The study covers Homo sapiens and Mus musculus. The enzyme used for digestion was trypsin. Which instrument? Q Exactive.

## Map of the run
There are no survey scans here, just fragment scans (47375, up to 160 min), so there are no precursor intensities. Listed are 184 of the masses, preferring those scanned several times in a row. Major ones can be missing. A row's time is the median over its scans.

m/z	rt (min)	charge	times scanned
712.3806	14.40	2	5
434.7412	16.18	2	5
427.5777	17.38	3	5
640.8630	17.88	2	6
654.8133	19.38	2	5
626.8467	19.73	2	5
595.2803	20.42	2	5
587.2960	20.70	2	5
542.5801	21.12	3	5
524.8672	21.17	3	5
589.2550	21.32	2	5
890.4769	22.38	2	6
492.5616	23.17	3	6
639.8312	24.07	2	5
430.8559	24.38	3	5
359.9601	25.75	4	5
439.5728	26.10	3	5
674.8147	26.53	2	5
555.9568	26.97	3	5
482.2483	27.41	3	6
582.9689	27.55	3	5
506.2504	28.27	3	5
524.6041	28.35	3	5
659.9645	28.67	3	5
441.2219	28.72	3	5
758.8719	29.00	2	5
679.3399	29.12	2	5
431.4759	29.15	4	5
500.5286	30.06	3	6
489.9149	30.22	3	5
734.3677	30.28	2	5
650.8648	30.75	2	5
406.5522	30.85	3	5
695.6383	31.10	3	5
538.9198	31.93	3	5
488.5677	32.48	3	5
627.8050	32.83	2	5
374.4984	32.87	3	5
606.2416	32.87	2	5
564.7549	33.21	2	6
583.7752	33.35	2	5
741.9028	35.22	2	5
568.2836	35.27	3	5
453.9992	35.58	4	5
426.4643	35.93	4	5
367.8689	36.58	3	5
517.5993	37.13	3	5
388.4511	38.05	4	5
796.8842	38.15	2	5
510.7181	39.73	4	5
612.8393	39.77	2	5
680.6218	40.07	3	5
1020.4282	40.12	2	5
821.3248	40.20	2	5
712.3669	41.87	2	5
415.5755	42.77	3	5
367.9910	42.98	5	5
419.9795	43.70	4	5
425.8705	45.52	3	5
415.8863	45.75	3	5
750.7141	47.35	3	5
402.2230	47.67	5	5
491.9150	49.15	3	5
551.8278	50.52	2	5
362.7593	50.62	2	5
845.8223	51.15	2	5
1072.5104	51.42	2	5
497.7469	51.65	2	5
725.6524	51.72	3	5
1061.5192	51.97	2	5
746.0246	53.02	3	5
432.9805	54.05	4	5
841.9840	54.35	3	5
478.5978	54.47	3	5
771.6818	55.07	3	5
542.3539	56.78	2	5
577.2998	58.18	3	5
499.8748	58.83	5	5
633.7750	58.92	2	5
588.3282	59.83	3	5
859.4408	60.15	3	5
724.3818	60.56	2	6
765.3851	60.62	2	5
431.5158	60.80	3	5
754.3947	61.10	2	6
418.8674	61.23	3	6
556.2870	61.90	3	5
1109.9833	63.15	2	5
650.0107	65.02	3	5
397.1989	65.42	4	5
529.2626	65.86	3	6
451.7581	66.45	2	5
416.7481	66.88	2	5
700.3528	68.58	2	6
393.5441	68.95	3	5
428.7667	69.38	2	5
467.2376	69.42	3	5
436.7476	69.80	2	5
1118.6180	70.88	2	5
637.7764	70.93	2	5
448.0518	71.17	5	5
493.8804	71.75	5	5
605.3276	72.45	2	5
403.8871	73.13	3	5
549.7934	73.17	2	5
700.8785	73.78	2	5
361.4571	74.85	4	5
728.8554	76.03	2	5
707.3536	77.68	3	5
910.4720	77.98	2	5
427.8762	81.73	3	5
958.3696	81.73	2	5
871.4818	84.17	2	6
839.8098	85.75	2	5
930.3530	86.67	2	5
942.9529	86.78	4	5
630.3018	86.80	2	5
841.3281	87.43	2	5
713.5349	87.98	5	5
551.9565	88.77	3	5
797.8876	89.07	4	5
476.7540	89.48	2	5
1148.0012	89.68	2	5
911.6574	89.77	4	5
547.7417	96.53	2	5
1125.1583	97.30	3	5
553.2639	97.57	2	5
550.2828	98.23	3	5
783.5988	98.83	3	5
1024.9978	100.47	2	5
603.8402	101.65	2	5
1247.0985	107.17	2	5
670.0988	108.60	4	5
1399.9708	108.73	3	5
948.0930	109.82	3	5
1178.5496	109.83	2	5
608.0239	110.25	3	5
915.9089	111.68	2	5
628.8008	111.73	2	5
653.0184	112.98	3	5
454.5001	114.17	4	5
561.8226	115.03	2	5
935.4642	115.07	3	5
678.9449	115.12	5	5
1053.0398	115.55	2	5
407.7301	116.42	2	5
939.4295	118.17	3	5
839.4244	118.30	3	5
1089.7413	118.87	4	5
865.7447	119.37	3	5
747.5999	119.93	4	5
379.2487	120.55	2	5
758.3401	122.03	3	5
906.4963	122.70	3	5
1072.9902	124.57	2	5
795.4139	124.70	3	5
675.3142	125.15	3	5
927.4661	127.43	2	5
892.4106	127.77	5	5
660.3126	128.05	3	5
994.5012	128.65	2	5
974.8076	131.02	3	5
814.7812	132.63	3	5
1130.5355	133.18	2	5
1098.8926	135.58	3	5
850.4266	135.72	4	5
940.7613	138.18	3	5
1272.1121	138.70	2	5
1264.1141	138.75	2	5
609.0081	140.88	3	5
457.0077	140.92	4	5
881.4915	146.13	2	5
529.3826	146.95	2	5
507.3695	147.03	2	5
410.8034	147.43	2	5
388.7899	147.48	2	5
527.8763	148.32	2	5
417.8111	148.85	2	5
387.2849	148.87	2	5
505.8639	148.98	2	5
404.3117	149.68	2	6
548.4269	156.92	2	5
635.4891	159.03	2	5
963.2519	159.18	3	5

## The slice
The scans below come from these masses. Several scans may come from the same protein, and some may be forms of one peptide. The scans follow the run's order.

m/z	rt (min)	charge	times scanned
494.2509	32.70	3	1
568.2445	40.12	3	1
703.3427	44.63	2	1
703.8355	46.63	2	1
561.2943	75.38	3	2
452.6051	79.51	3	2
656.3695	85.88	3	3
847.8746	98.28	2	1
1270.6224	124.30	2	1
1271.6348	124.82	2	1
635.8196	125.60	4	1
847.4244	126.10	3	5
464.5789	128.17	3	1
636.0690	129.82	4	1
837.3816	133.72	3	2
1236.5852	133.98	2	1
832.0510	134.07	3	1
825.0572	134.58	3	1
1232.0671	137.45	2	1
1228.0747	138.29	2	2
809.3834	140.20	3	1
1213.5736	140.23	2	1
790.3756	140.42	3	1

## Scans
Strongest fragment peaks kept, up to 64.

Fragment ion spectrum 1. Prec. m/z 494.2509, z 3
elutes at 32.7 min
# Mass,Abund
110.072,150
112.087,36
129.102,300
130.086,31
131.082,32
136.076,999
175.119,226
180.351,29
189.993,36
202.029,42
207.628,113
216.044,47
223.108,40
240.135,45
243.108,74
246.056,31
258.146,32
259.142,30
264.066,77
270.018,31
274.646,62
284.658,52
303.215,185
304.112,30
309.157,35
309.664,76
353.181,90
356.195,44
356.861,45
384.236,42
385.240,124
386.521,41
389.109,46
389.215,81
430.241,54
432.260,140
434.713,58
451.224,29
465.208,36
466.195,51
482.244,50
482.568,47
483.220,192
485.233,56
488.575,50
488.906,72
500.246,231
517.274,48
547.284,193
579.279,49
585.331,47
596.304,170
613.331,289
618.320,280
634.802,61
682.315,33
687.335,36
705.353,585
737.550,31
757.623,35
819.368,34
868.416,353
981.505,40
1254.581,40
Interpretation: KENQIYSADEKR
Confidence: near certain
Source protein: NF-kappa-B-activating protein (NKAP, Q8N5F7, Homo sapiens) (or a close relative)
Identified fragments: 112.087 [imm(R-NH3)] | 136.076 [imm(Y)] | 175.119 [y1] | 207.628 [y3-H2O++] | 240.135 [b2-H2O] | 243.108 [internal-NQ] | 258.146 [b2] | 303.215 [y2] | 309.664 [y5++] | 353.181 [y6++] | 356.195 [internal-NQI] | 432.260 [y3] | 434.713 [y7++] | 483.220 [b4-NH3] | 485.233 [internal-ENQI] | 488.575 [parent-NH3+++] | 488.906 [parent-NH3+++ isotope] | 500.246 [b4] | 547.284 [y4] | 596.304 [b5-NH3] | 613.331 [b5] | 618.320 [y5] | 705.353 [y6] | 868.416 [y7] | 981.505 [y8]

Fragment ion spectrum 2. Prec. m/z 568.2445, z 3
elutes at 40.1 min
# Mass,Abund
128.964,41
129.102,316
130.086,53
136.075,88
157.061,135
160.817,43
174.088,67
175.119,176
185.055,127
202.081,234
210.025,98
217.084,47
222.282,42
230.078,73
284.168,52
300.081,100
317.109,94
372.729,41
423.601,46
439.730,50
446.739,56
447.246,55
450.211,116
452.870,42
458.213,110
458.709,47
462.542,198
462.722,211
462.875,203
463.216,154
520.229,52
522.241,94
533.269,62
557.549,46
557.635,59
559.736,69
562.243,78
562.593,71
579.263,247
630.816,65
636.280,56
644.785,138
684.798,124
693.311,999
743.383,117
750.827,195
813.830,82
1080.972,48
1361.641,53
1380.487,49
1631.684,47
Interpretation: SNDPMNQGRHDSMGR as its M+1 isotope
Confidence: near certain
Source protein: Spermatogenesis-associated serine-rich protein 2 (SPATS2, Q86XZ4, Homo sapiens)
Identified fragments: 174.088 [a2] | 175.119 [y1] | 185.055 [b2-NH3] | 202.081 [b2] | 230.078 [internal-ND] | 300.081 [b3-NH3] | 317.109 [b3] | 450.211 [y4] | 458.213 [y8++] | 462.542 [y12+++] | 462.875 [y12+++ isotope] | 522.241 [y9++] | 579.263 [y10++] | 644.785 [y11++] | 684.798 [y12-NH3++] | 693.311 [y12++] | 750.827 [y13++]

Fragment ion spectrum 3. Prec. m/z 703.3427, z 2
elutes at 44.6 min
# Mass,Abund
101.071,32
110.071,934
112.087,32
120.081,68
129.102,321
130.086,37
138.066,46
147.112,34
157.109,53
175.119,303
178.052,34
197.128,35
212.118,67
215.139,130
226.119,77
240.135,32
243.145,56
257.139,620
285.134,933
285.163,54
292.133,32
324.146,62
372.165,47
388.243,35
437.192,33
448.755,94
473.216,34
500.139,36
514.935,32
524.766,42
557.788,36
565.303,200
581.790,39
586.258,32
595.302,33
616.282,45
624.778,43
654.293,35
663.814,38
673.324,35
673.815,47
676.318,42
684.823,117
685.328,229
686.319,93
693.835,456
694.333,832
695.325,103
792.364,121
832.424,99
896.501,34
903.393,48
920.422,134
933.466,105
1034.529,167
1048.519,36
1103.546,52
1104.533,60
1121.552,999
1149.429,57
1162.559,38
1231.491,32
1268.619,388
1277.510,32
Interpretation: HFSTTTNNIQSR
Confidence: near certain
Source protein: Transcription initiation factor TFIID subunit 6 (TAF6, P49848, Homo sapiens)
Identified fragments: 101.071 [imm(Q)] | 110.071 [imm(H)] | 112.087 [imm(R-NH3)] | 120.081 [imm(F)] | 157.109 [y1-H2O] | 175.119 [y1] | 257.139 [a2] | 285.134 [b2] | 372.165 [b3] | 473.216 [b4] | 616.282 [b11++] | 694.333 [parent-H2O++] | 832.424 [y7] | 903.393 [b8] | 933.466 [y8] | 1034.529 [y9] | 1103.546 [y10-H2O] | 1104.533 [y10-NH3] | 1121.552 [y10] | 1268.619 [y11]

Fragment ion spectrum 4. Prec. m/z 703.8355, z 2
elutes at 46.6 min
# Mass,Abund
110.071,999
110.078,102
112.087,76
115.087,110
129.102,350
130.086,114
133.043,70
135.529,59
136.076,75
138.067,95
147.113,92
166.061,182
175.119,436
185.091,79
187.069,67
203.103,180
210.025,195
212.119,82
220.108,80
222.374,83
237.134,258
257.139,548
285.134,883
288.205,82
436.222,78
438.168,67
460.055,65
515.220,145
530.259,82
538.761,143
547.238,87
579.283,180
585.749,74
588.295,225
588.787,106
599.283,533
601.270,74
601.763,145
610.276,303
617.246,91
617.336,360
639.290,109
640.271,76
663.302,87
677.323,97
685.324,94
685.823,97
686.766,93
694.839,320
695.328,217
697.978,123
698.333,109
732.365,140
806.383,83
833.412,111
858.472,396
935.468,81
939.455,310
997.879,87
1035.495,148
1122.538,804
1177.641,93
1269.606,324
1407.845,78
Against scan 3, this peptide measures about 0.99 Da heavier. The peaks in common include that scan's b2 and y1. Shifted by that mass: scan 3's y7 to 833.412, y10 to 1122.538, y11 to 1269.606.
Interpretation: HFSTTTN[+0.9840]NIQSR
Confidence: very likely
Source protein: Transcription initiation factor TFIID subunit 6 (TAF6, P49848, Homo sapiens)
Identified fragments: 110.071 [imm(H)] | 112.087 [imm(R-NH3)] | 175.119 [y1] | 185.091 [internal-TT-H2O] | 203.103 [internal-TT] | 257.139 [a2] | 285.134 [b2] | 617.336 [y5] | 695.328 [parent-NH3++] | 732.365 [y6] | 833.412 [y7] | 1122.538 [y10] | 1269.606 [y11]

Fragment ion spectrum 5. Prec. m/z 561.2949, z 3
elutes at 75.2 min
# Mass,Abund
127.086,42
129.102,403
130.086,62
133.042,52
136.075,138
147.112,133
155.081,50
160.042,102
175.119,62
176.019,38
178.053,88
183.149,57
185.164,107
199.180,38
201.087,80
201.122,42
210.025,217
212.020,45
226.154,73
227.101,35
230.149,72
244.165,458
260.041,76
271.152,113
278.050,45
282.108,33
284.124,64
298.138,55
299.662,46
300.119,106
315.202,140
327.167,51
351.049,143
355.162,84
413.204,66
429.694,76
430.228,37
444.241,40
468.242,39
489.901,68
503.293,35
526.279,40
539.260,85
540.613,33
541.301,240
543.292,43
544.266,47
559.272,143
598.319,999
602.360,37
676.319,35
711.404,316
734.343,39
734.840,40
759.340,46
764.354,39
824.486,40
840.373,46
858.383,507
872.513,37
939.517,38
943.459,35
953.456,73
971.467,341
Interpretation: TKAEEPSDLIGPEAPK
Confidence: near certain
Source protein: NF-kappa-B-activating protein (NKAP, Q8N5F7, Homo sapiens)
Identified fragments: 127.086 [internal-GP-CO] | 129.102 [y1-H2O] | 130.086 [y1-NH3] | 147.112 [y1] | 155.081 [internal-GP] | 201.087 [internal-AE] | 226.154 [y2-H2O] | 227.101 [internal-EP] | 230.149 [b2] | 244.165 [y2] | 271.152 [y5++] | 282.108 [internal-PSD-H2O] | 284.124 [internal-GPE] | 298.138 [internal-PEA] | 299.662 [y6++] | 300.119 [internal-PSD] | 315.202 [y3] | 355.162 [internal-GPEA] | 413.204 [b4-NH3] | 429.694 [b8++] | 430.228 [b4] | 444.241 [y4] | 541.301 [y5] | 559.272 [b5] | 598.319 [y6] | 711.404 [y7] | 824.486 [y8] | 840.373 [b8-H2O] | 858.383 [b8] | 939.517 [y9] | 953.456 [b9-H2O] | 971.467 [b9]

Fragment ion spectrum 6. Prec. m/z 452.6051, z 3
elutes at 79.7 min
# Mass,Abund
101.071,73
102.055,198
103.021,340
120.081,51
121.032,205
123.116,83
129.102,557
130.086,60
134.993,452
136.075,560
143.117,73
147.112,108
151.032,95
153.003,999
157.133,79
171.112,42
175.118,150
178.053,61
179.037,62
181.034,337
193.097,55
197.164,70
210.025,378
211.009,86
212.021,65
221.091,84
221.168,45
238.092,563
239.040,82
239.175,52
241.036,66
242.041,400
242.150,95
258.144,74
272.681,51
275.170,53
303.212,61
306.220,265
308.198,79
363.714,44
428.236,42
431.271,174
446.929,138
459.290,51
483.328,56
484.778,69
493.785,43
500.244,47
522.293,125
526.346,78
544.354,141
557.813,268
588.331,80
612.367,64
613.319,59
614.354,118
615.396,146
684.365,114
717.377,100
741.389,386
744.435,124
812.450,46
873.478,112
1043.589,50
Interpretation: KLLEQERAQIK
Confidence: very likely
Source protein: Coiled-coil domain-containing protein 127 (Ccdc127, Q3TC33, Mus musculus)
Identified fragments: 101.071 [imm(Q)] | 102.055 [imm(E)] | 129.102 [y1-H2O] | 130.086 [y1-NH3] | 147.112 [y1] | 308.198 [y5++] | 363.714 [y6-H2O++] | 428.236 [y7-NH3++] | 446.929 [parent-NH3+++] | 459.290 [y4] | 484.778 [b8++] | 557.813 [y9++] | 612.367 [b5] | 614.354 [y10++] | 615.396 [y5] | 744.435 [y6]

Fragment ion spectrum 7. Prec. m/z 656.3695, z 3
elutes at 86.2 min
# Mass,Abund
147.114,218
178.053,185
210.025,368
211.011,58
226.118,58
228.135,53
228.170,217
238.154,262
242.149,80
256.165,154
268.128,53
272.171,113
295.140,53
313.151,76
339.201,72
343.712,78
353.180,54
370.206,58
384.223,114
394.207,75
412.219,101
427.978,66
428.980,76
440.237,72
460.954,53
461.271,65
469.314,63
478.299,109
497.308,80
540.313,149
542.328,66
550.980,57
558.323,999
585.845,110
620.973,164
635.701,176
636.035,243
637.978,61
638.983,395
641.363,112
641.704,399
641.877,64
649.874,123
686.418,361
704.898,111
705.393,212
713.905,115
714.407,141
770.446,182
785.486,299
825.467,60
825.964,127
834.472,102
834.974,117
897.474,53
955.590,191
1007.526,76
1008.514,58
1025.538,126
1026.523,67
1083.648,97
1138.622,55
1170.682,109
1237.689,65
Interpretation: QVQLQQSGAELVKPGASVK
Confidence: very likely
Source protein: Immunoglobulin heavy variable 1-62-2 (Ighv1-62-2, A0A0A6YXZ4, Mus musculus)
Identified fragments: 147.114 [y1] | 226.118 [internal-PGA] | 228.135 [b2] | 228.170 [y2-H2O] | 313.151 [internal-PGAS] | 343.712 [y7++] | 370.206 [internal-QLQ] | 412.219 [internal-PGASV] | 461.271 [y5] | 540.313 [y6-H2O] | 558.323 [y6] | 686.418 [y7] | 705.393 [b13++] | 785.486 [y8]

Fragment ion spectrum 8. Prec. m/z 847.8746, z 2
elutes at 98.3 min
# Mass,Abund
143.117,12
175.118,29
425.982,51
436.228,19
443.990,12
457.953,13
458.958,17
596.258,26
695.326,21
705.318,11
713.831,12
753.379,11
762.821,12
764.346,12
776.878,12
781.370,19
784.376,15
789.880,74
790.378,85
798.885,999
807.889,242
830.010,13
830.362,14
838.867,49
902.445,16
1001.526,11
Interpretation: GLTGGFGSRS[+79.9663]VC[+57.0215]GGFR
Confidence: likely
Competing matches: GLTGGFGS[+79.9663]RSVC[+57.0215]GGFR (long shot); GLT[+79.9663]GGFGSRSVC[+57.0215]GGFR (long shot)
Identified fragments, taking the likeliest candidate: 143.117 [a2] | 175.118 [y1] | 436.228 [y4] | 596.258 [y5] | 695.326 [y6] | 713.831 [y14-H3PO4++] | 762.821 [y14++] | 764.346 [y7-H3PO4] | 798.885 [parent-H3PO4++] | 838.867 [parent-H2O++] | 902.445 [b10-H3PO4]

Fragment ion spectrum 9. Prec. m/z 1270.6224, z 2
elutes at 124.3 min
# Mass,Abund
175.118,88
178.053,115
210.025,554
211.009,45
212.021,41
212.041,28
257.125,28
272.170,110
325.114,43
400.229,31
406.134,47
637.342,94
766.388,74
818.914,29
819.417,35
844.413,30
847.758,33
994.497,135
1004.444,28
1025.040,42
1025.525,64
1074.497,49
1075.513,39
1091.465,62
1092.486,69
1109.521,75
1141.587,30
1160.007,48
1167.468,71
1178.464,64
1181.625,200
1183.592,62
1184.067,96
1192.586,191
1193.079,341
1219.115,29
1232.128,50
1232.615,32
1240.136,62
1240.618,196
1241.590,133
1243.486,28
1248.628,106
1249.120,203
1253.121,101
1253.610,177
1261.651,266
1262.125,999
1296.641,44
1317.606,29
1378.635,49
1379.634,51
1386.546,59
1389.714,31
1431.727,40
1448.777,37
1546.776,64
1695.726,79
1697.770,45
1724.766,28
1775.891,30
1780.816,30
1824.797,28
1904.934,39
Interpretation: AQYEALVETNRRDVEEWYIR
Confidence: very likely
Identified fragments: 175.118 [y1] | 637.342 [y4] | 766.388 [y5] | 818.914 [y12++] | 819.417 [y12++ isotope] | 994.497 [y7] | 1025.040 [y16++] | 1092.486 [y8-NH3] | 1109.521 [y8] | 1183.592 [b19++] | 1262.125 [parent-NH3++] | 1431.727 [b12] | 1546.776 [b13]

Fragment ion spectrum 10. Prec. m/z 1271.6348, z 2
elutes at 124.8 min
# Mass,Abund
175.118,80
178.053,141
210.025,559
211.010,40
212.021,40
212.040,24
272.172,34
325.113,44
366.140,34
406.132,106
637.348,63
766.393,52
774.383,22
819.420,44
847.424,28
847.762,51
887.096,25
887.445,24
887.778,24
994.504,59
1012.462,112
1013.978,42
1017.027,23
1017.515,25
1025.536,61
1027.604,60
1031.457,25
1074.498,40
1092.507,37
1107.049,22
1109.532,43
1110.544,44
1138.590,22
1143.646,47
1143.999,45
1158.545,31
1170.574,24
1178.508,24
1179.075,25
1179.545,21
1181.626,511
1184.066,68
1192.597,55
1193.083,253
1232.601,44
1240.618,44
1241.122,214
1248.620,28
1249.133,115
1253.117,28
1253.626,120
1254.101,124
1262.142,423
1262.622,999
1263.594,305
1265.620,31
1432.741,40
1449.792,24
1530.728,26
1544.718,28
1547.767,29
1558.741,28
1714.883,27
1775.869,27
Interpretation: AQYEALVETN[+0.9840]RRDVEEWYIR as its M+1 isotope
Confidence: likely
Identified fragments: 175.118 [y1] | 637.348 [y4] | 766.393 [y5] | 774.383 [b13++] | 819.420 [y12++] | 994.504 [y7] | 1017.027 [y16-NH3++] | 1025.536 [y16++] | 1092.507 [y8-NH3] | 1109.532 [y8] | 1110.544 [y8 isotope] | 1184.066 [b19++] | 1248.620 [y9-NH3] | 1262.142 [parent-H2O++] | 1262.622 [parent-NH3++] | 1265.620 [y9] | 1432.741 [b12] | 1530.728 [b13-NH3] | 1547.767 [b13] | 1775.869 [b15]

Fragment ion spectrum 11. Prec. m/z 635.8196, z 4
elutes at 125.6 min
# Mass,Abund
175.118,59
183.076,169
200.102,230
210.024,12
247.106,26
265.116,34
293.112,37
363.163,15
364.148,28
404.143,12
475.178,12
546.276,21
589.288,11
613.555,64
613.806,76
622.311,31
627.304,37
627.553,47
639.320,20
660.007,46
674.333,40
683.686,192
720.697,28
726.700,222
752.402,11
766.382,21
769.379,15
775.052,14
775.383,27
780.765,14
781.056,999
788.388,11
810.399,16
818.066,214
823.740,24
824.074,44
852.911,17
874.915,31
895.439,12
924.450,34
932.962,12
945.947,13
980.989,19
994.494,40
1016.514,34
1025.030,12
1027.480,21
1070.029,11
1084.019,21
Same neutral mass as scan 9, at another charge. Shared peaks include scan 9's y1, y5, y7 and y16++.
Interpretation: AQYEALVETNRRDVEEWYIR
Confidence: near certain
Identified fragments: 175.118 [y1] | 183.076 [b2-NH3] | 200.102 [b2] | 265.116 [internal-YE-CO] | 293.112 [internal-YE] | 363.163 [b3] | 364.148 [internal-YEA] | 475.178 [b4-NH3] | 546.276 [y12+++] | 589.288 [y13+++] | 622.311 [y14+++] | 660.007 [y15+++] | 683.686 [y16+++] | 726.700 [y17+++] | 766.382 [y5] | 781.056 [y18+++] | 810.399 [y12-NH3++] | 823.740 [y19+++] | 824.074 [y19+++ isotope] | 874.915 [y13-NH3++] | 924.450 [y14-NH3++] | 932.962 [y14++] | 980.989 [y15-NH3++] | 994.494 [y7] | 1016.514 [y16-NH3++] | 1025.030 [y16++]

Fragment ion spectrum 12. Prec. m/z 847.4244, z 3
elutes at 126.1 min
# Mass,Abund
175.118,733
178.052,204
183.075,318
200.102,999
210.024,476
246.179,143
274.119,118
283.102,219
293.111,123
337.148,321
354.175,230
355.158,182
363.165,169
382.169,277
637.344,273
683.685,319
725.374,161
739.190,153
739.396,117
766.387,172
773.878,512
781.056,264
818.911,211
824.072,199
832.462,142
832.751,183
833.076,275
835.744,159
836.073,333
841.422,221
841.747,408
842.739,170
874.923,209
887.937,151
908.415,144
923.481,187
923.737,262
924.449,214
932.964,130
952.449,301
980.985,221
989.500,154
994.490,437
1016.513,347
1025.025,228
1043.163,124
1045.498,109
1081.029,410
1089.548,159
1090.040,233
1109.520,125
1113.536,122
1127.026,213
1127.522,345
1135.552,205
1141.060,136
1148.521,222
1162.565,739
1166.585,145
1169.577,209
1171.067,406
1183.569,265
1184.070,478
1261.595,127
Same neutral mass as scan 11, at another charge. The peaks in common include scan 11's b2, b3, y1, y5, y7, y14++, y16++ and y18+++.
Interpretation: AQYEALVETNRRDVEEWYIR
Confidence: near certain
Identified fragments: 175.118 [y1] | 183.075 [b2-NH3] | 200.102 [b2] | 293.111 [internal-YE] | 363.165 [b3] | 637.344 [y4] | 766.387 [y5] | 773.878 [b13++] | 781.056 [y18+++] | 818.911 [y12++] | 841.422 [parent-H2O+++] | 841.747 [parent-NH3+++] | 874.923 [y13-NH3++] | 887.937 [b15++] | 924.449 [y14-NH3++] | 932.964 [y14++] | 952.449 [b16++] | 980.985 [y15-NH3++] | 989.500 [y15++] | 994.490 [y7] | 1016.513 [y16-NH3++] | 1025.025 [y16++] | 1045.498 [b17++] | 1081.029 [y17-NH3++] | 1089.548 [y17++] | 1090.040 [y17++ isotope] | 1109.520 [y8] | 1127.026 [b18++] | 1127.522 [b18++ isotope] | 1162.565 [y18-NH3++] | 1171.067 [y18++] | 1183.569 [b19++] | 1184.070 [b19++ isotope]

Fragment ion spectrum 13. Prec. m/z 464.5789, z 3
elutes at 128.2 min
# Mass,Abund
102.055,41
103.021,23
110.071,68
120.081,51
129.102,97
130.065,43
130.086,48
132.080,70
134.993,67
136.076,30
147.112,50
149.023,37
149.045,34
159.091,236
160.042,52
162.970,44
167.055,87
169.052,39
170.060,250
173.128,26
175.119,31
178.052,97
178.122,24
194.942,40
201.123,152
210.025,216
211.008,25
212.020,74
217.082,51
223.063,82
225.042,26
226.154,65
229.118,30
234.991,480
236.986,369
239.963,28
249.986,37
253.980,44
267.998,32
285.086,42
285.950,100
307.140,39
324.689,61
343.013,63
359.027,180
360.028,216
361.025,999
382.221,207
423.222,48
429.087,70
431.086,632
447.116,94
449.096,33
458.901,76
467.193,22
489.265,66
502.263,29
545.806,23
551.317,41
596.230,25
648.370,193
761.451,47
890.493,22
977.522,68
Interpretation: WDLSELPKFEK
Confidence: near certain
Source protein: Probable ATP-dependent RNA helicase DDX17 (DDX17, Q92841, Homo sapiens)
Identified fragments: 102.055 [imm(E)] | 120.081 [imm(F)] | 129.102 [y1-H2O] | 130.086 [y1-NH3] | 147.112 [y1] | 159.091 [imm(W)] | 324.689 [y5++] | 423.222 [y3] | 458.901 [parent-NH3+++] | 489.265 [y8++] | 545.806 [y9++] | 551.317 [y4] | 648.370 [y5] | 761.451 [y6] | 890.493 [y7] | 977.522 [y8]

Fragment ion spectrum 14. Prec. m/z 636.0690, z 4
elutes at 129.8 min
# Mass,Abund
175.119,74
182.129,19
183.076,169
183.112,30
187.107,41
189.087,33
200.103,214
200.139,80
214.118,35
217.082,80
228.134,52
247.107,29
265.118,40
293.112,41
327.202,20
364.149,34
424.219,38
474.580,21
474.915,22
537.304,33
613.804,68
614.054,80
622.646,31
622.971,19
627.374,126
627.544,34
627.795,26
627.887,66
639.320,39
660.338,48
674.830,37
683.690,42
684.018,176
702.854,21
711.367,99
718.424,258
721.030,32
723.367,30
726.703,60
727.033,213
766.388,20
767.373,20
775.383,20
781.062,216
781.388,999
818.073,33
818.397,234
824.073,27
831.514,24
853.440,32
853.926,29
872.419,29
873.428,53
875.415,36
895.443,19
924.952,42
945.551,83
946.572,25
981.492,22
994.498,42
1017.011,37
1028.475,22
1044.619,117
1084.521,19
Interpretation: AQYEALVETNRRDVEEWYIR as its M+1 isotope
Confidence: very likely
Identified fragments: 175.119 [y1] | 183.076 [b2-NH3] | 200.103 [b2] | 364.149 [internal-YEA] | 474.580 [y10+++] | 474.915 [y10+++ isotope] | 683.690 [y16+++] | 684.018 [y16+++ isotope] | 702.854 [y10-NH3++] | 711.367 [y10++] | 726.703 [y17+++] | 727.033 [y17+++ isotope] | 766.388 [y5] | 781.062 [y18+++] | 994.498 [y7]

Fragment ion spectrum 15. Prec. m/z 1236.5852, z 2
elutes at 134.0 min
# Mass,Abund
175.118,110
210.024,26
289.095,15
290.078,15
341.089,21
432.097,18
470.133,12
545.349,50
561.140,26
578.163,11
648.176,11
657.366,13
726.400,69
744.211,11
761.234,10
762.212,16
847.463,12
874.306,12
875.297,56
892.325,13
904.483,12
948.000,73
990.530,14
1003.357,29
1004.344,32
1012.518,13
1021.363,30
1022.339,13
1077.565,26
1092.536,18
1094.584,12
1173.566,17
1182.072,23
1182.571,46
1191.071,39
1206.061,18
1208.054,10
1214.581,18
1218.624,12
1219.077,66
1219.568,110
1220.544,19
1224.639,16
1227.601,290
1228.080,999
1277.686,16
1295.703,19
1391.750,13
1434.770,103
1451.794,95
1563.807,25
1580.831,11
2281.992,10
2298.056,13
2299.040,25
Interpretation: QC[+57.0215]C[+57.0215]ESNLEPLFSGYIETLRR
Confidence: near certain
Identified fragments: 175.118 [y1] | 289.095 [b2] | 290.078 [internal-C[+57.0215]E] | 432.097 [b3-NH3] | 545.349 [y4] | 561.140 [b4-NH3] | 578.163 [b4] | 648.176 [b5-NH3] | 657.366 [y5-NH3] | 726.400 [y12++] | 761.234 [b6-H2O] | 762.212 [b6-NH3] | 847.463 [y14++] | 874.306 [b7-H2O] | 875.297 [b7-NH3] | 892.325 [b7] | 904.483 [y15++] | 948.000 [y16++] | 990.530 [y8-NH3] | 1003.357 [b8-H2O] | 1004.344 [b8-NH3] | 1012.518 [y17++] | 1021.363 [b8] | 1077.565 [y9-NH3] | 1092.536 [y18++] | 1094.584 [y9] | 1224.639 [y10-NH3] | 1434.770 [y12-NH3] | 1451.794 [y12] | 1563.807 [y13-NH3] | 1580.831 [y13] | 2298.056 [b19]

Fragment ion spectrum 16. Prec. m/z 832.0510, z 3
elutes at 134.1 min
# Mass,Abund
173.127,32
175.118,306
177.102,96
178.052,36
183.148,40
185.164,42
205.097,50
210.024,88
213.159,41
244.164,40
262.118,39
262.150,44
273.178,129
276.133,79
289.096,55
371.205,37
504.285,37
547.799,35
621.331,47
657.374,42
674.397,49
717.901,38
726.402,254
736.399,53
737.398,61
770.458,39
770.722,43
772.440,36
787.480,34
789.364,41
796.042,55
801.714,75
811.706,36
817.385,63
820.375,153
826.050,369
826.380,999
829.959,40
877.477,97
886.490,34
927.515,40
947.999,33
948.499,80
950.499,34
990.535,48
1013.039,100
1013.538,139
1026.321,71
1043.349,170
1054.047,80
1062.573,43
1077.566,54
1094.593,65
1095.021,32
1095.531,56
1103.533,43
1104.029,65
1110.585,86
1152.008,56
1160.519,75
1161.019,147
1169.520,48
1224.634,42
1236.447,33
Relative to scan 15, the neutral mass is about 21.98 Da heavier. The peaks in common include scan 15's b2, y1, y9, y12++ and y16++. Shifted by that mass, divided by the ion's charge: that scan's b8 to 1043.349, y18++ to 1103.533.
Interpretation: QC[+57.0215]C[+57.0215]ESNLEPLFSGYIETLRR plus a sodium ion in place of a proton (+21.982 Da), site not determined
Confidence: very likely
Identified fragments: 175.118 [y1] | 273.178 [y4++] | 289.096 [b2] | 504.285 [y8++] | 547.799 [y9++] | 621.331 [y10++] | 674.397 [y5] | 726.402 [y12++] | 787.480 [y6] | 789.364 [y19+++] | 826.050 [parent-H2O+++] | 826.380 [parent-NH3+++] | 947.999 [y16++] | 990.535 [y8-NH3] | 1026.321 [b8-NH3] | 1043.349 [b8] | 1077.566 [y9-NH3] | 1094.593 [y9] | 1095.021 [y18-NH3++] | 1095.531 [y18-NH3++ isotope] | 1103.533 [y18++] | 1104.029 [y18++ isotope] | 1152.008 [b19-NH3++] | 1160.519 [b19++] | 1161.019 [b19++ isotope] | 1224.634 [y10-NH3]

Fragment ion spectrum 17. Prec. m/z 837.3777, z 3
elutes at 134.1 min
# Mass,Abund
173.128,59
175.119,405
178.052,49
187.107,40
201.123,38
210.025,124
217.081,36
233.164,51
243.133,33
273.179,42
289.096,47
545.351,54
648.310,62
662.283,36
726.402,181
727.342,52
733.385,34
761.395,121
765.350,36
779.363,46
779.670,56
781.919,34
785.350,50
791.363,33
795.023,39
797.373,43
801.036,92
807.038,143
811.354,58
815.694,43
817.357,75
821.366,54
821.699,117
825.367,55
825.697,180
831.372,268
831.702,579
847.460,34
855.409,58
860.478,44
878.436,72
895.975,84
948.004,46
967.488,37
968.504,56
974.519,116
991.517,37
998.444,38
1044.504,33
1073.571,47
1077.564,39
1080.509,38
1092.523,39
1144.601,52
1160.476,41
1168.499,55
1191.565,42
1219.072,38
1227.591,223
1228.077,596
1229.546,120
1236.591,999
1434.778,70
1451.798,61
Interpretation: QC[+57.0215]C[+57.0215]ESNLEPLFSGYIETLRR plus a potassium ion in place of a proton (+37.956 Da), site not determined
Confidence: toss-up
Identified fragments: 175.119 [y1] | 273.179 [y4++] | 289.096 [b2] | 545.351 [y4] | 726.402 [y12++] | 781.919 [y13-H2O++] | 831.372 [parent-H2O+++] | 831.702 [parent-NH3+++] | 847.460 [y14++] | 895.975 [y15-NH3++] | 948.004 [y16++] | 1077.564 [y9-NH3] | 1168.499 [b19++] | 1434.778 [y12-NH3] | 1451.798 [y12]

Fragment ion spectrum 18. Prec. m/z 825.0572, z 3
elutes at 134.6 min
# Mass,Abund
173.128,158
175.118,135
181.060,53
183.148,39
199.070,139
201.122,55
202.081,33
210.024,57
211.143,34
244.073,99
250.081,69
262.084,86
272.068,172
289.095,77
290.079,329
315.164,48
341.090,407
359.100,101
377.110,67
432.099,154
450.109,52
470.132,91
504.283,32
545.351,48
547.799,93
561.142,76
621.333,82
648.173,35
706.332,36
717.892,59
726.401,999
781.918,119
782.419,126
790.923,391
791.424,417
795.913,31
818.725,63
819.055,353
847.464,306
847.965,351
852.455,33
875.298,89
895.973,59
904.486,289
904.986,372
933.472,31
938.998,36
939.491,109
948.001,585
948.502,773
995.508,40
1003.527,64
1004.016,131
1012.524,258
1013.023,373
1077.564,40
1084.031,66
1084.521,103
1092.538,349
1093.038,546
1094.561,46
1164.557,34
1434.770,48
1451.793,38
Compared with scan 15, this peptide measures about 0.99 Da heavier. The peaks in common include that scan's y4, y12, y12++, y14++, y15++, y16++, y17++ and y18++.
Interpretation: Q[+0.9840]C[+57.0215]C[+57.0215]ESNLEPLFSGYIETLRR
Confidence: near certain
Identified fragments: 175.118 [y1] | 183.148 [internal-PL-CO] | 202.081 [internal-SN] | 211.143 [internal-PL] | 262.084 [a2] | 272.068 [b2-H2O] | 290.079 [b2] | 315.164 [internal-SNL] | 359.100 [internal-C[+57.0215]ES-H2O] | 377.110 [internal-C[+57.0215]ES] | 432.099 [b3-H2O] | 450.109 [b3] | 504.283 [y8++] | 545.351 [y4] | 547.799 [y9++] | 561.142 [b4-H2O] | 621.333 [y10++] | 648.173 [b5-H2O] | 717.892 [y12-NH3++] | 726.401 [y12++] | 781.918 [y13-H2O++] | 782.419 [y13-H2O++ isotope] | 790.923 [y13++] | 791.424 [y13++ isotope] | 819.055 [parent-H2O+++] | 847.464 [y14++] | 847.965 [y14++ isotope] | 875.298 [b7-H2O] | 895.973 [y15-NH3++] | 904.486 [y15++] | 904.986 [y15++ isotope] | 938.998 [y16-H2O++] | 939.491 [y16-NH3++] | 948.001 [y16++] | 948.502 [y16++ isotope] | 1004.016 [y17-NH3++] | 1012.524 [y17++] | 1013.023 [y17++ isotope] | 1077.564 [y9-NH3] | 1084.031 [y18-NH3++] | 1092.538 [y18++] | 1093.038 [y18++ isotope] | 1434.770 [y12-NH3] | 1451.793 [y12]

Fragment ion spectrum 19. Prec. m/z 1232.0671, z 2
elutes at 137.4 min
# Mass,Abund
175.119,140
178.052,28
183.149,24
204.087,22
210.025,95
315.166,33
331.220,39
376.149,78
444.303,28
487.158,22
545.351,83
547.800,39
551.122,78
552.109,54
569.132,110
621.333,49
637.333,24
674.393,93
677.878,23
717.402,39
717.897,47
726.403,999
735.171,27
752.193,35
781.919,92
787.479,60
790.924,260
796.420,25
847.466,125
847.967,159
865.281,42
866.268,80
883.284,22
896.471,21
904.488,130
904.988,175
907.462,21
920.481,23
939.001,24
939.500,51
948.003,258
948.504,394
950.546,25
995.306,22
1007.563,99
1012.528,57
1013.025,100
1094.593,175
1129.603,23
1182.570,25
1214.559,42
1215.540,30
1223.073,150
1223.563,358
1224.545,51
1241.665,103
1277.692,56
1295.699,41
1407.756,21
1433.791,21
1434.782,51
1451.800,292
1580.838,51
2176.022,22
Compared with scan 15, the neutral mass is about 9.04 Da lighter. The peaks in common include that scan's y9, y12, y12++, y13, y14++, y15++, y16++ and y17++. Moved by the same mass: scan 15's b4 to 569.132, b7 to 883.284.
Interpretation: QC[+57.0215]C[+47.9847]ESNLEPLFSGYIETLRR
Confidence: very likely
Identified fragments: 175.119 [y1] | 315.166 [internal-SNL] | 331.220 [y2] | 444.303 [y3] | 545.351 [y4] | 551.122 [b4-H2O] | 552.109 [b4-NH3] | 569.132 [b4] | 621.333 [y10++] | 674.393 [y5] | 677.878 [y11++] | 717.402 [y12-H2O++] | 726.403 [y12++] | 752.193 [b6-H2O] | 781.919 [y13-H2O++] | 787.479 [y6] | 790.924 [y13++] | 847.466 [y14++] | 847.967 [y14++ isotope] | 865.281 [b7-H2O] | 866.268 [b7-NH3] | 883.284 [b7] | 904.488 [y15++] | 904.988 [y15++ isotope] | 939.001 [y16-H2O++] | 939.500 [y16-H2O++ isotope] | 948.003 [y16++] | 948.504 [y16++ isotope] | 950.546 [y7] | 995.306 [b8-NH3] | 1007.563 [y8] | 1012.528 [y17++] | 1013.025 [y17++ isotope] | 1094.593 [y9] | 1223.563 [parent-NH3++] | 1241.665 [y10] | 1433.791 [y12-H2O] | 1434.782 [y12-NH3] | 1451.800 [y12] | 1580.838 [y13]

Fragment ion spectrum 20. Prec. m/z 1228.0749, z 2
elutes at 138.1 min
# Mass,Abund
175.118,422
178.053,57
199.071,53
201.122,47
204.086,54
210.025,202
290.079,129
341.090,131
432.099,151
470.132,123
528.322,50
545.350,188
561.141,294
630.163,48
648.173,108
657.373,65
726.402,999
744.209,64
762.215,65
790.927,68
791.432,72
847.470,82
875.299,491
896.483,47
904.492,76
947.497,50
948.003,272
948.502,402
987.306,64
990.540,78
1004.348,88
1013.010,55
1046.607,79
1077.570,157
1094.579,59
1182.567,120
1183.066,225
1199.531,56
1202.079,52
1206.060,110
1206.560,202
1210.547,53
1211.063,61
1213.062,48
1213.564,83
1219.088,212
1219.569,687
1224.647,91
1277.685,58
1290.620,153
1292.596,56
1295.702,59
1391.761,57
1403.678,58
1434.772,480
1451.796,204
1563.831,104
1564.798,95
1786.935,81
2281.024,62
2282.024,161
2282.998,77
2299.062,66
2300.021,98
Compared with scan 15, this peptide measures about 17.02 Da lighter. Shared peaks include scan 15's y1, y4, y12, y12++, y14++, y15++ and y16++. Shifted by that mass: that scan's b4 to 561.141, b7 to 875.299, b8 to 1004.348, b19 to 2281.024.
Interpretation: [-17.0265]-QC[+57.0215]C[+57.0215]ESNLEPLFSGYIETLRR
Confidence: very likely
Identified fragments: 175.118 [y1] | 290.079 [internal-C[+57.0215]E] | 432.099 [b3] | 528.322 [y4-NH3] | 545.350 [y4] | 561.141 [b4] | 630.163 [b5-H2O] | 648.173 [b5] | 657.373 [y5-NH3] | 726.402 [y12++] | 744.209 [b6-H2O] | 762.215 [b6] | 790.927 [y13++] | 791.432 [y13++ isotope] | 847.470 [y14++] | 875.299 [b7] | 904.492 [y15++] | 948.003 [y16++] | 948.502 [y16++ isotope] | 990.540 [y8-NH3] | 1004.348 [b8] | 1077.570 [y9-NH3] | 1434.772 [y12-NH3] | 1451.796 [y12] | 2281.024 [b19] | 2282.024 [b19 isotope]

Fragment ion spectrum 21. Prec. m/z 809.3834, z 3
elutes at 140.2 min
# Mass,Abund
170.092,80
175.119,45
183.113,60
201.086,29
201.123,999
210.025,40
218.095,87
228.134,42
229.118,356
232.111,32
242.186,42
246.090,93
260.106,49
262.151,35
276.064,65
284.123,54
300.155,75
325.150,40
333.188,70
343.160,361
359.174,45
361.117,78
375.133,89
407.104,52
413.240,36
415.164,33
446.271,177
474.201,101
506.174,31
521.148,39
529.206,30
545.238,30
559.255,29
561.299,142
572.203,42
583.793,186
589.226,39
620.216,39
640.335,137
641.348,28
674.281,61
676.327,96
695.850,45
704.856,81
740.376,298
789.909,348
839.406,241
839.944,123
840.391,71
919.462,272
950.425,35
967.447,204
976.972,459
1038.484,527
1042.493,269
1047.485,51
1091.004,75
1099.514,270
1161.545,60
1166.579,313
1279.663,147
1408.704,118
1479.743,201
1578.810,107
Interpretation: DLNMDC[+57.0215]VVAEIKAQYDDIASR
Confidence: near certain
Identified fragments: 175.119 [y1] | 201.086 [internal-AE] | 201.123 [a2] | 218.095 [internal-NM-CO] | 228.134 [internal-LN] | 229.118 [b2] | 232.111 [internal-C[+57.0215]V-CO] | 242.186 [internal-IK] | 246.090 [internal-NM] | 260.106 [internal-C[+57.0215]V] | 262.151 [y2] | 276.064 [internal-DC[+57.0215]] | 300.155 [internal-VAE] | 325.150 [b3-H2O] | 333.188 [y3] | 343.160 [b3] | 359.174 [internal-LNM] | 361.117 [internal-NMD] | 375.133 [internal-DC[+57.0215]V] | 407.104 [internal-MDC[+57.0215]] | 413.240 [internal-VAEI] | 446.271 [y4] | 474.201 [b4] | 506.174 [internal-MDC[+57.0215]V] | 521.148 [internal-NMDC[+57.0215]] | 561.299 [y5] | 572.203 [b5-NH3] | 583.793 [y10++] | 589.226 [b5] | 640.335 [y11++] | 676.327 [y6] | 695.850 [y12-H2O++] | 704.856 [y12++] | 740.376 [y13++] | 789.909 [y14++] | 919.462 [y16++] | 950.425 [y8-NH3] | 967.447 [y8] | 976.972 [y17++] | 1038.484 [y9] | 1042.493 [y18++] | 1047.485 [b18++] | 1091.004 [y19-NH3++] | 1099.514 [y19++] | 1166.579 [y10] | 1279.663 [y11] | 1408.704 [y12] | 1479.743 [y13] | 1578.810 [y14]

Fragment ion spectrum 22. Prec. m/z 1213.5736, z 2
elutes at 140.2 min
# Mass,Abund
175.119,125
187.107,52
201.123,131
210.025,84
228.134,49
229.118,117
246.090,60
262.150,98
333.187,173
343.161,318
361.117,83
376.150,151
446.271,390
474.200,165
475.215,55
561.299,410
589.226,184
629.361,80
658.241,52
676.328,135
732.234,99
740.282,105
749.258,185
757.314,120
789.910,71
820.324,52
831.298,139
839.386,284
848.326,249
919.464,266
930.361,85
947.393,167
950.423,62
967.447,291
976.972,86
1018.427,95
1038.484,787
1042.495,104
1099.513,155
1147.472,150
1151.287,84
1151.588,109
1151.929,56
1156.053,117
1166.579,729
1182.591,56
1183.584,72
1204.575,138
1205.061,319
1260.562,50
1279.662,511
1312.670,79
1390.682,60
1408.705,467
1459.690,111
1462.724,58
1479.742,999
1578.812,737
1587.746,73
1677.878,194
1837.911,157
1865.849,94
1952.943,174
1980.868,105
Same neutral mass as scan 21, in a different charge state and at about the same time. Shared peaks include that scan's y12, y13, y14, y14++, y16++, y17++, y18++ and y19++.
Interpretation: DLNMDC[+57.0215]VVAEIKAQYDDIASR
Confidence: near certain
Identified fragments: 175.119 [y1] | 201.123 [a2] | 228.134 [internal-LN] | 229.118 [b2] | 246.090 [internal-NM] | 262.150 [y2] | 333.187 [y3] | 343.161 [b3] | 361.117 [internal-NMD] | 446.271 [y4] | 474.200 [b4] | 561.299 [y5] | 589.226 [b5] | 676.328 [y6] | 732.234 [b6-NH3] | 749.258 [b6] | 789.910 [y14++] | 831.298 [b7-NH3] | 839.386 [y7] | 848.326 [b7] | 919.464 [y16++] | 930.361 [b8-NH3] | 947.393 [b8] | 950.423 [y8-NH3] | 967.447 [y8] | 976.972 [y17++] | 1018.427 [b9] | 1038.484 [y9] | 1042.495 [y18++] | 1099.513 [y19++] | 1147.472 [b10] | 1156.053 [y20++] | 1166.579 [y10] | 1205.061 [parent-NH3++] | 1260.562 [b11] | 1279.662 [y11] | 1390.682 [y12-H2O] | 1408.705 [y12] | 1459.690 [b13] | 1462.724 [y13-NH3] | 1479.742 [y13] | 1578.812 [y14] | 1587.746 [b14] | 1677.878 [y15] | 1837.911 [y16] | 1865.849 [b16] | 1952.943 [y17] | 1980.868 [b17]

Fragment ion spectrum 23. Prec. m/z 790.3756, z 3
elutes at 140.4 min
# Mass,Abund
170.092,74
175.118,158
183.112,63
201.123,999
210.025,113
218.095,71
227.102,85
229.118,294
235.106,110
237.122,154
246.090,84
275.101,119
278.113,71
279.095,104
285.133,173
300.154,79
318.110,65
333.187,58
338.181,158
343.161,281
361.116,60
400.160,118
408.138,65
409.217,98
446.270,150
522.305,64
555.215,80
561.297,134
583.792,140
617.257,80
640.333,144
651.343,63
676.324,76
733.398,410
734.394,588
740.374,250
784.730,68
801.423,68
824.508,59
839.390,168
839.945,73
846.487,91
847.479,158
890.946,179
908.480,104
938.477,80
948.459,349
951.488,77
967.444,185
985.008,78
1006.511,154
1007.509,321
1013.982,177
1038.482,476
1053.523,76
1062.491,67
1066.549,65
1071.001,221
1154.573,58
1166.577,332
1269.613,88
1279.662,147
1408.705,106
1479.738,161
Against scan 21, this peptide measures about 57.02 Da lighter. The peaks in common include that scan's y9, y10, y10++, y11, y11++, y12, y13 and y13++. Moved by the same mass, divided by the ion's charge: scan 21's y16++ to 890.946, y17++ to 948.459, y18++ to 1013.982, y19++ to 1071.001.
Interpretation: DLNMDCVVAEIKAQYDDIASR
Confidence: near certain
Identified fragments: 175.118 [y1] | 201.123 [a2] | 218.095 [internal-NM-CO] | 229.118 [b2] | 246.090 [internal-NM] | 279.095 [internal-YD] | 300.154 [internal-VAE] | 318.110 [internal-DCV] | 333.187 [y3] | 343.161 [b3] | 361.116 [internal-NMD] | 446.270 [y4] | 561.297 [y5] | 583.792 [y10++] | 640.333 [y11++] | 676.324 [y6] | 740.374 [y13++] | 839.390 [y7] | 890.946 [y16++] | 948.459 [y17++] | 967.444 [y8] | 1013.982 [y18++] | 1038.482 [y9] | 1062.491 [y19-NH3++] | 1071.001 [y19++] | 1166.577 [y10] | 1279.662 [y11] | 1408.705 [y12] | 1479.738 [y13]

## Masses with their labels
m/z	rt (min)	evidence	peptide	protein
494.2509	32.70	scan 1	KENQIYSADEKR	NKAP (or a close relative)
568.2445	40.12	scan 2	SNDPMNQGRHDSMGR as its M+1 isotope	SPATS2
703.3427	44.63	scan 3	HFSTTTNNIQSR	TAF6
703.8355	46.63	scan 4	HFSTTTN[+0.9840]NIQSR	TAF6
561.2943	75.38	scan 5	TKAEEPSDLIGPEAPK	NKAP
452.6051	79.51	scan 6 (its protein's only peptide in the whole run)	KLLEQERAQIK	Ccdc127 (rests on one peptide)
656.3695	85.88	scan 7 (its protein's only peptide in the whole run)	QVQLQQSGAELVKPGASVK	Ighv1-62-2 (rests on one peptide)
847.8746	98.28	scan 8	GLTGGFGSRS[+79.9663]VC[+57.0215]GGFR (site uncertain)	-
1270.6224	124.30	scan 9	AQYEALVETNRRDVEEWYIR	-
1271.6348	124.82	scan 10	AQYEALVETN[+0.9840]RRDVEEWYIR as its M+1 isotope (uncertain)	-
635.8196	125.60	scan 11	AQYEALVETNRRDVEEWYIR	-
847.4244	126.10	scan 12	AQYEALVETNRRDVEEWYIR	-
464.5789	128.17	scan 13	WDLSELPKFEK	DDX17
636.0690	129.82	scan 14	AQYEALVETNRRDVEEWYIR as its M+1 isotope	-
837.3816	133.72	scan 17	QC[+57.0215]C[+57.0215]ESNLEPLFSGYIETLRR with a potassium ion in place of a proton (+37.956 Da) (unlocalised) (only a guess)	-
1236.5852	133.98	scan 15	QC[+57.0215]C[+57.0215]ESNLEPLFSGYIETLRR	-
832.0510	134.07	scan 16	QC[+57.0215]C[+57.0215]ESNLEPLFSGYIETLRR with a sodium ion in place of a proton (+21.982 Da) (unlocalised)	-
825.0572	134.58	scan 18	Q[+0.9840]C[+57.0215]C[+57.0215]ESNLEPLFSGYIETLRR	-
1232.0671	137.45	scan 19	QC[+57.0215]C[+47.9847]ESNLEPLFSGYIETLRR	-
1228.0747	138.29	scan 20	[-17.0265]-QC[+57.0215]C[+57.0215]ESNLEPLFSGYIETLRR	-
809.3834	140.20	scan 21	DLNMDC[+57.0215]VVAEIKAQYDDIASR	-
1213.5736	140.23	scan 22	DLNMDC[+57.0215]VVAEIKAQYDDIASR	-
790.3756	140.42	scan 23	DLNMDCVVAEIKAQYDDIASR	-

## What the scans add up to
- Scans 1 and 5: 2 peptides of NF-kappa-B-activating protein (NKAP, Q8N5F7, Homo sapiens). These scans cover residues 282-297 and 369-380 of its 415 residues. 1 of the peptides could also come from a close relative.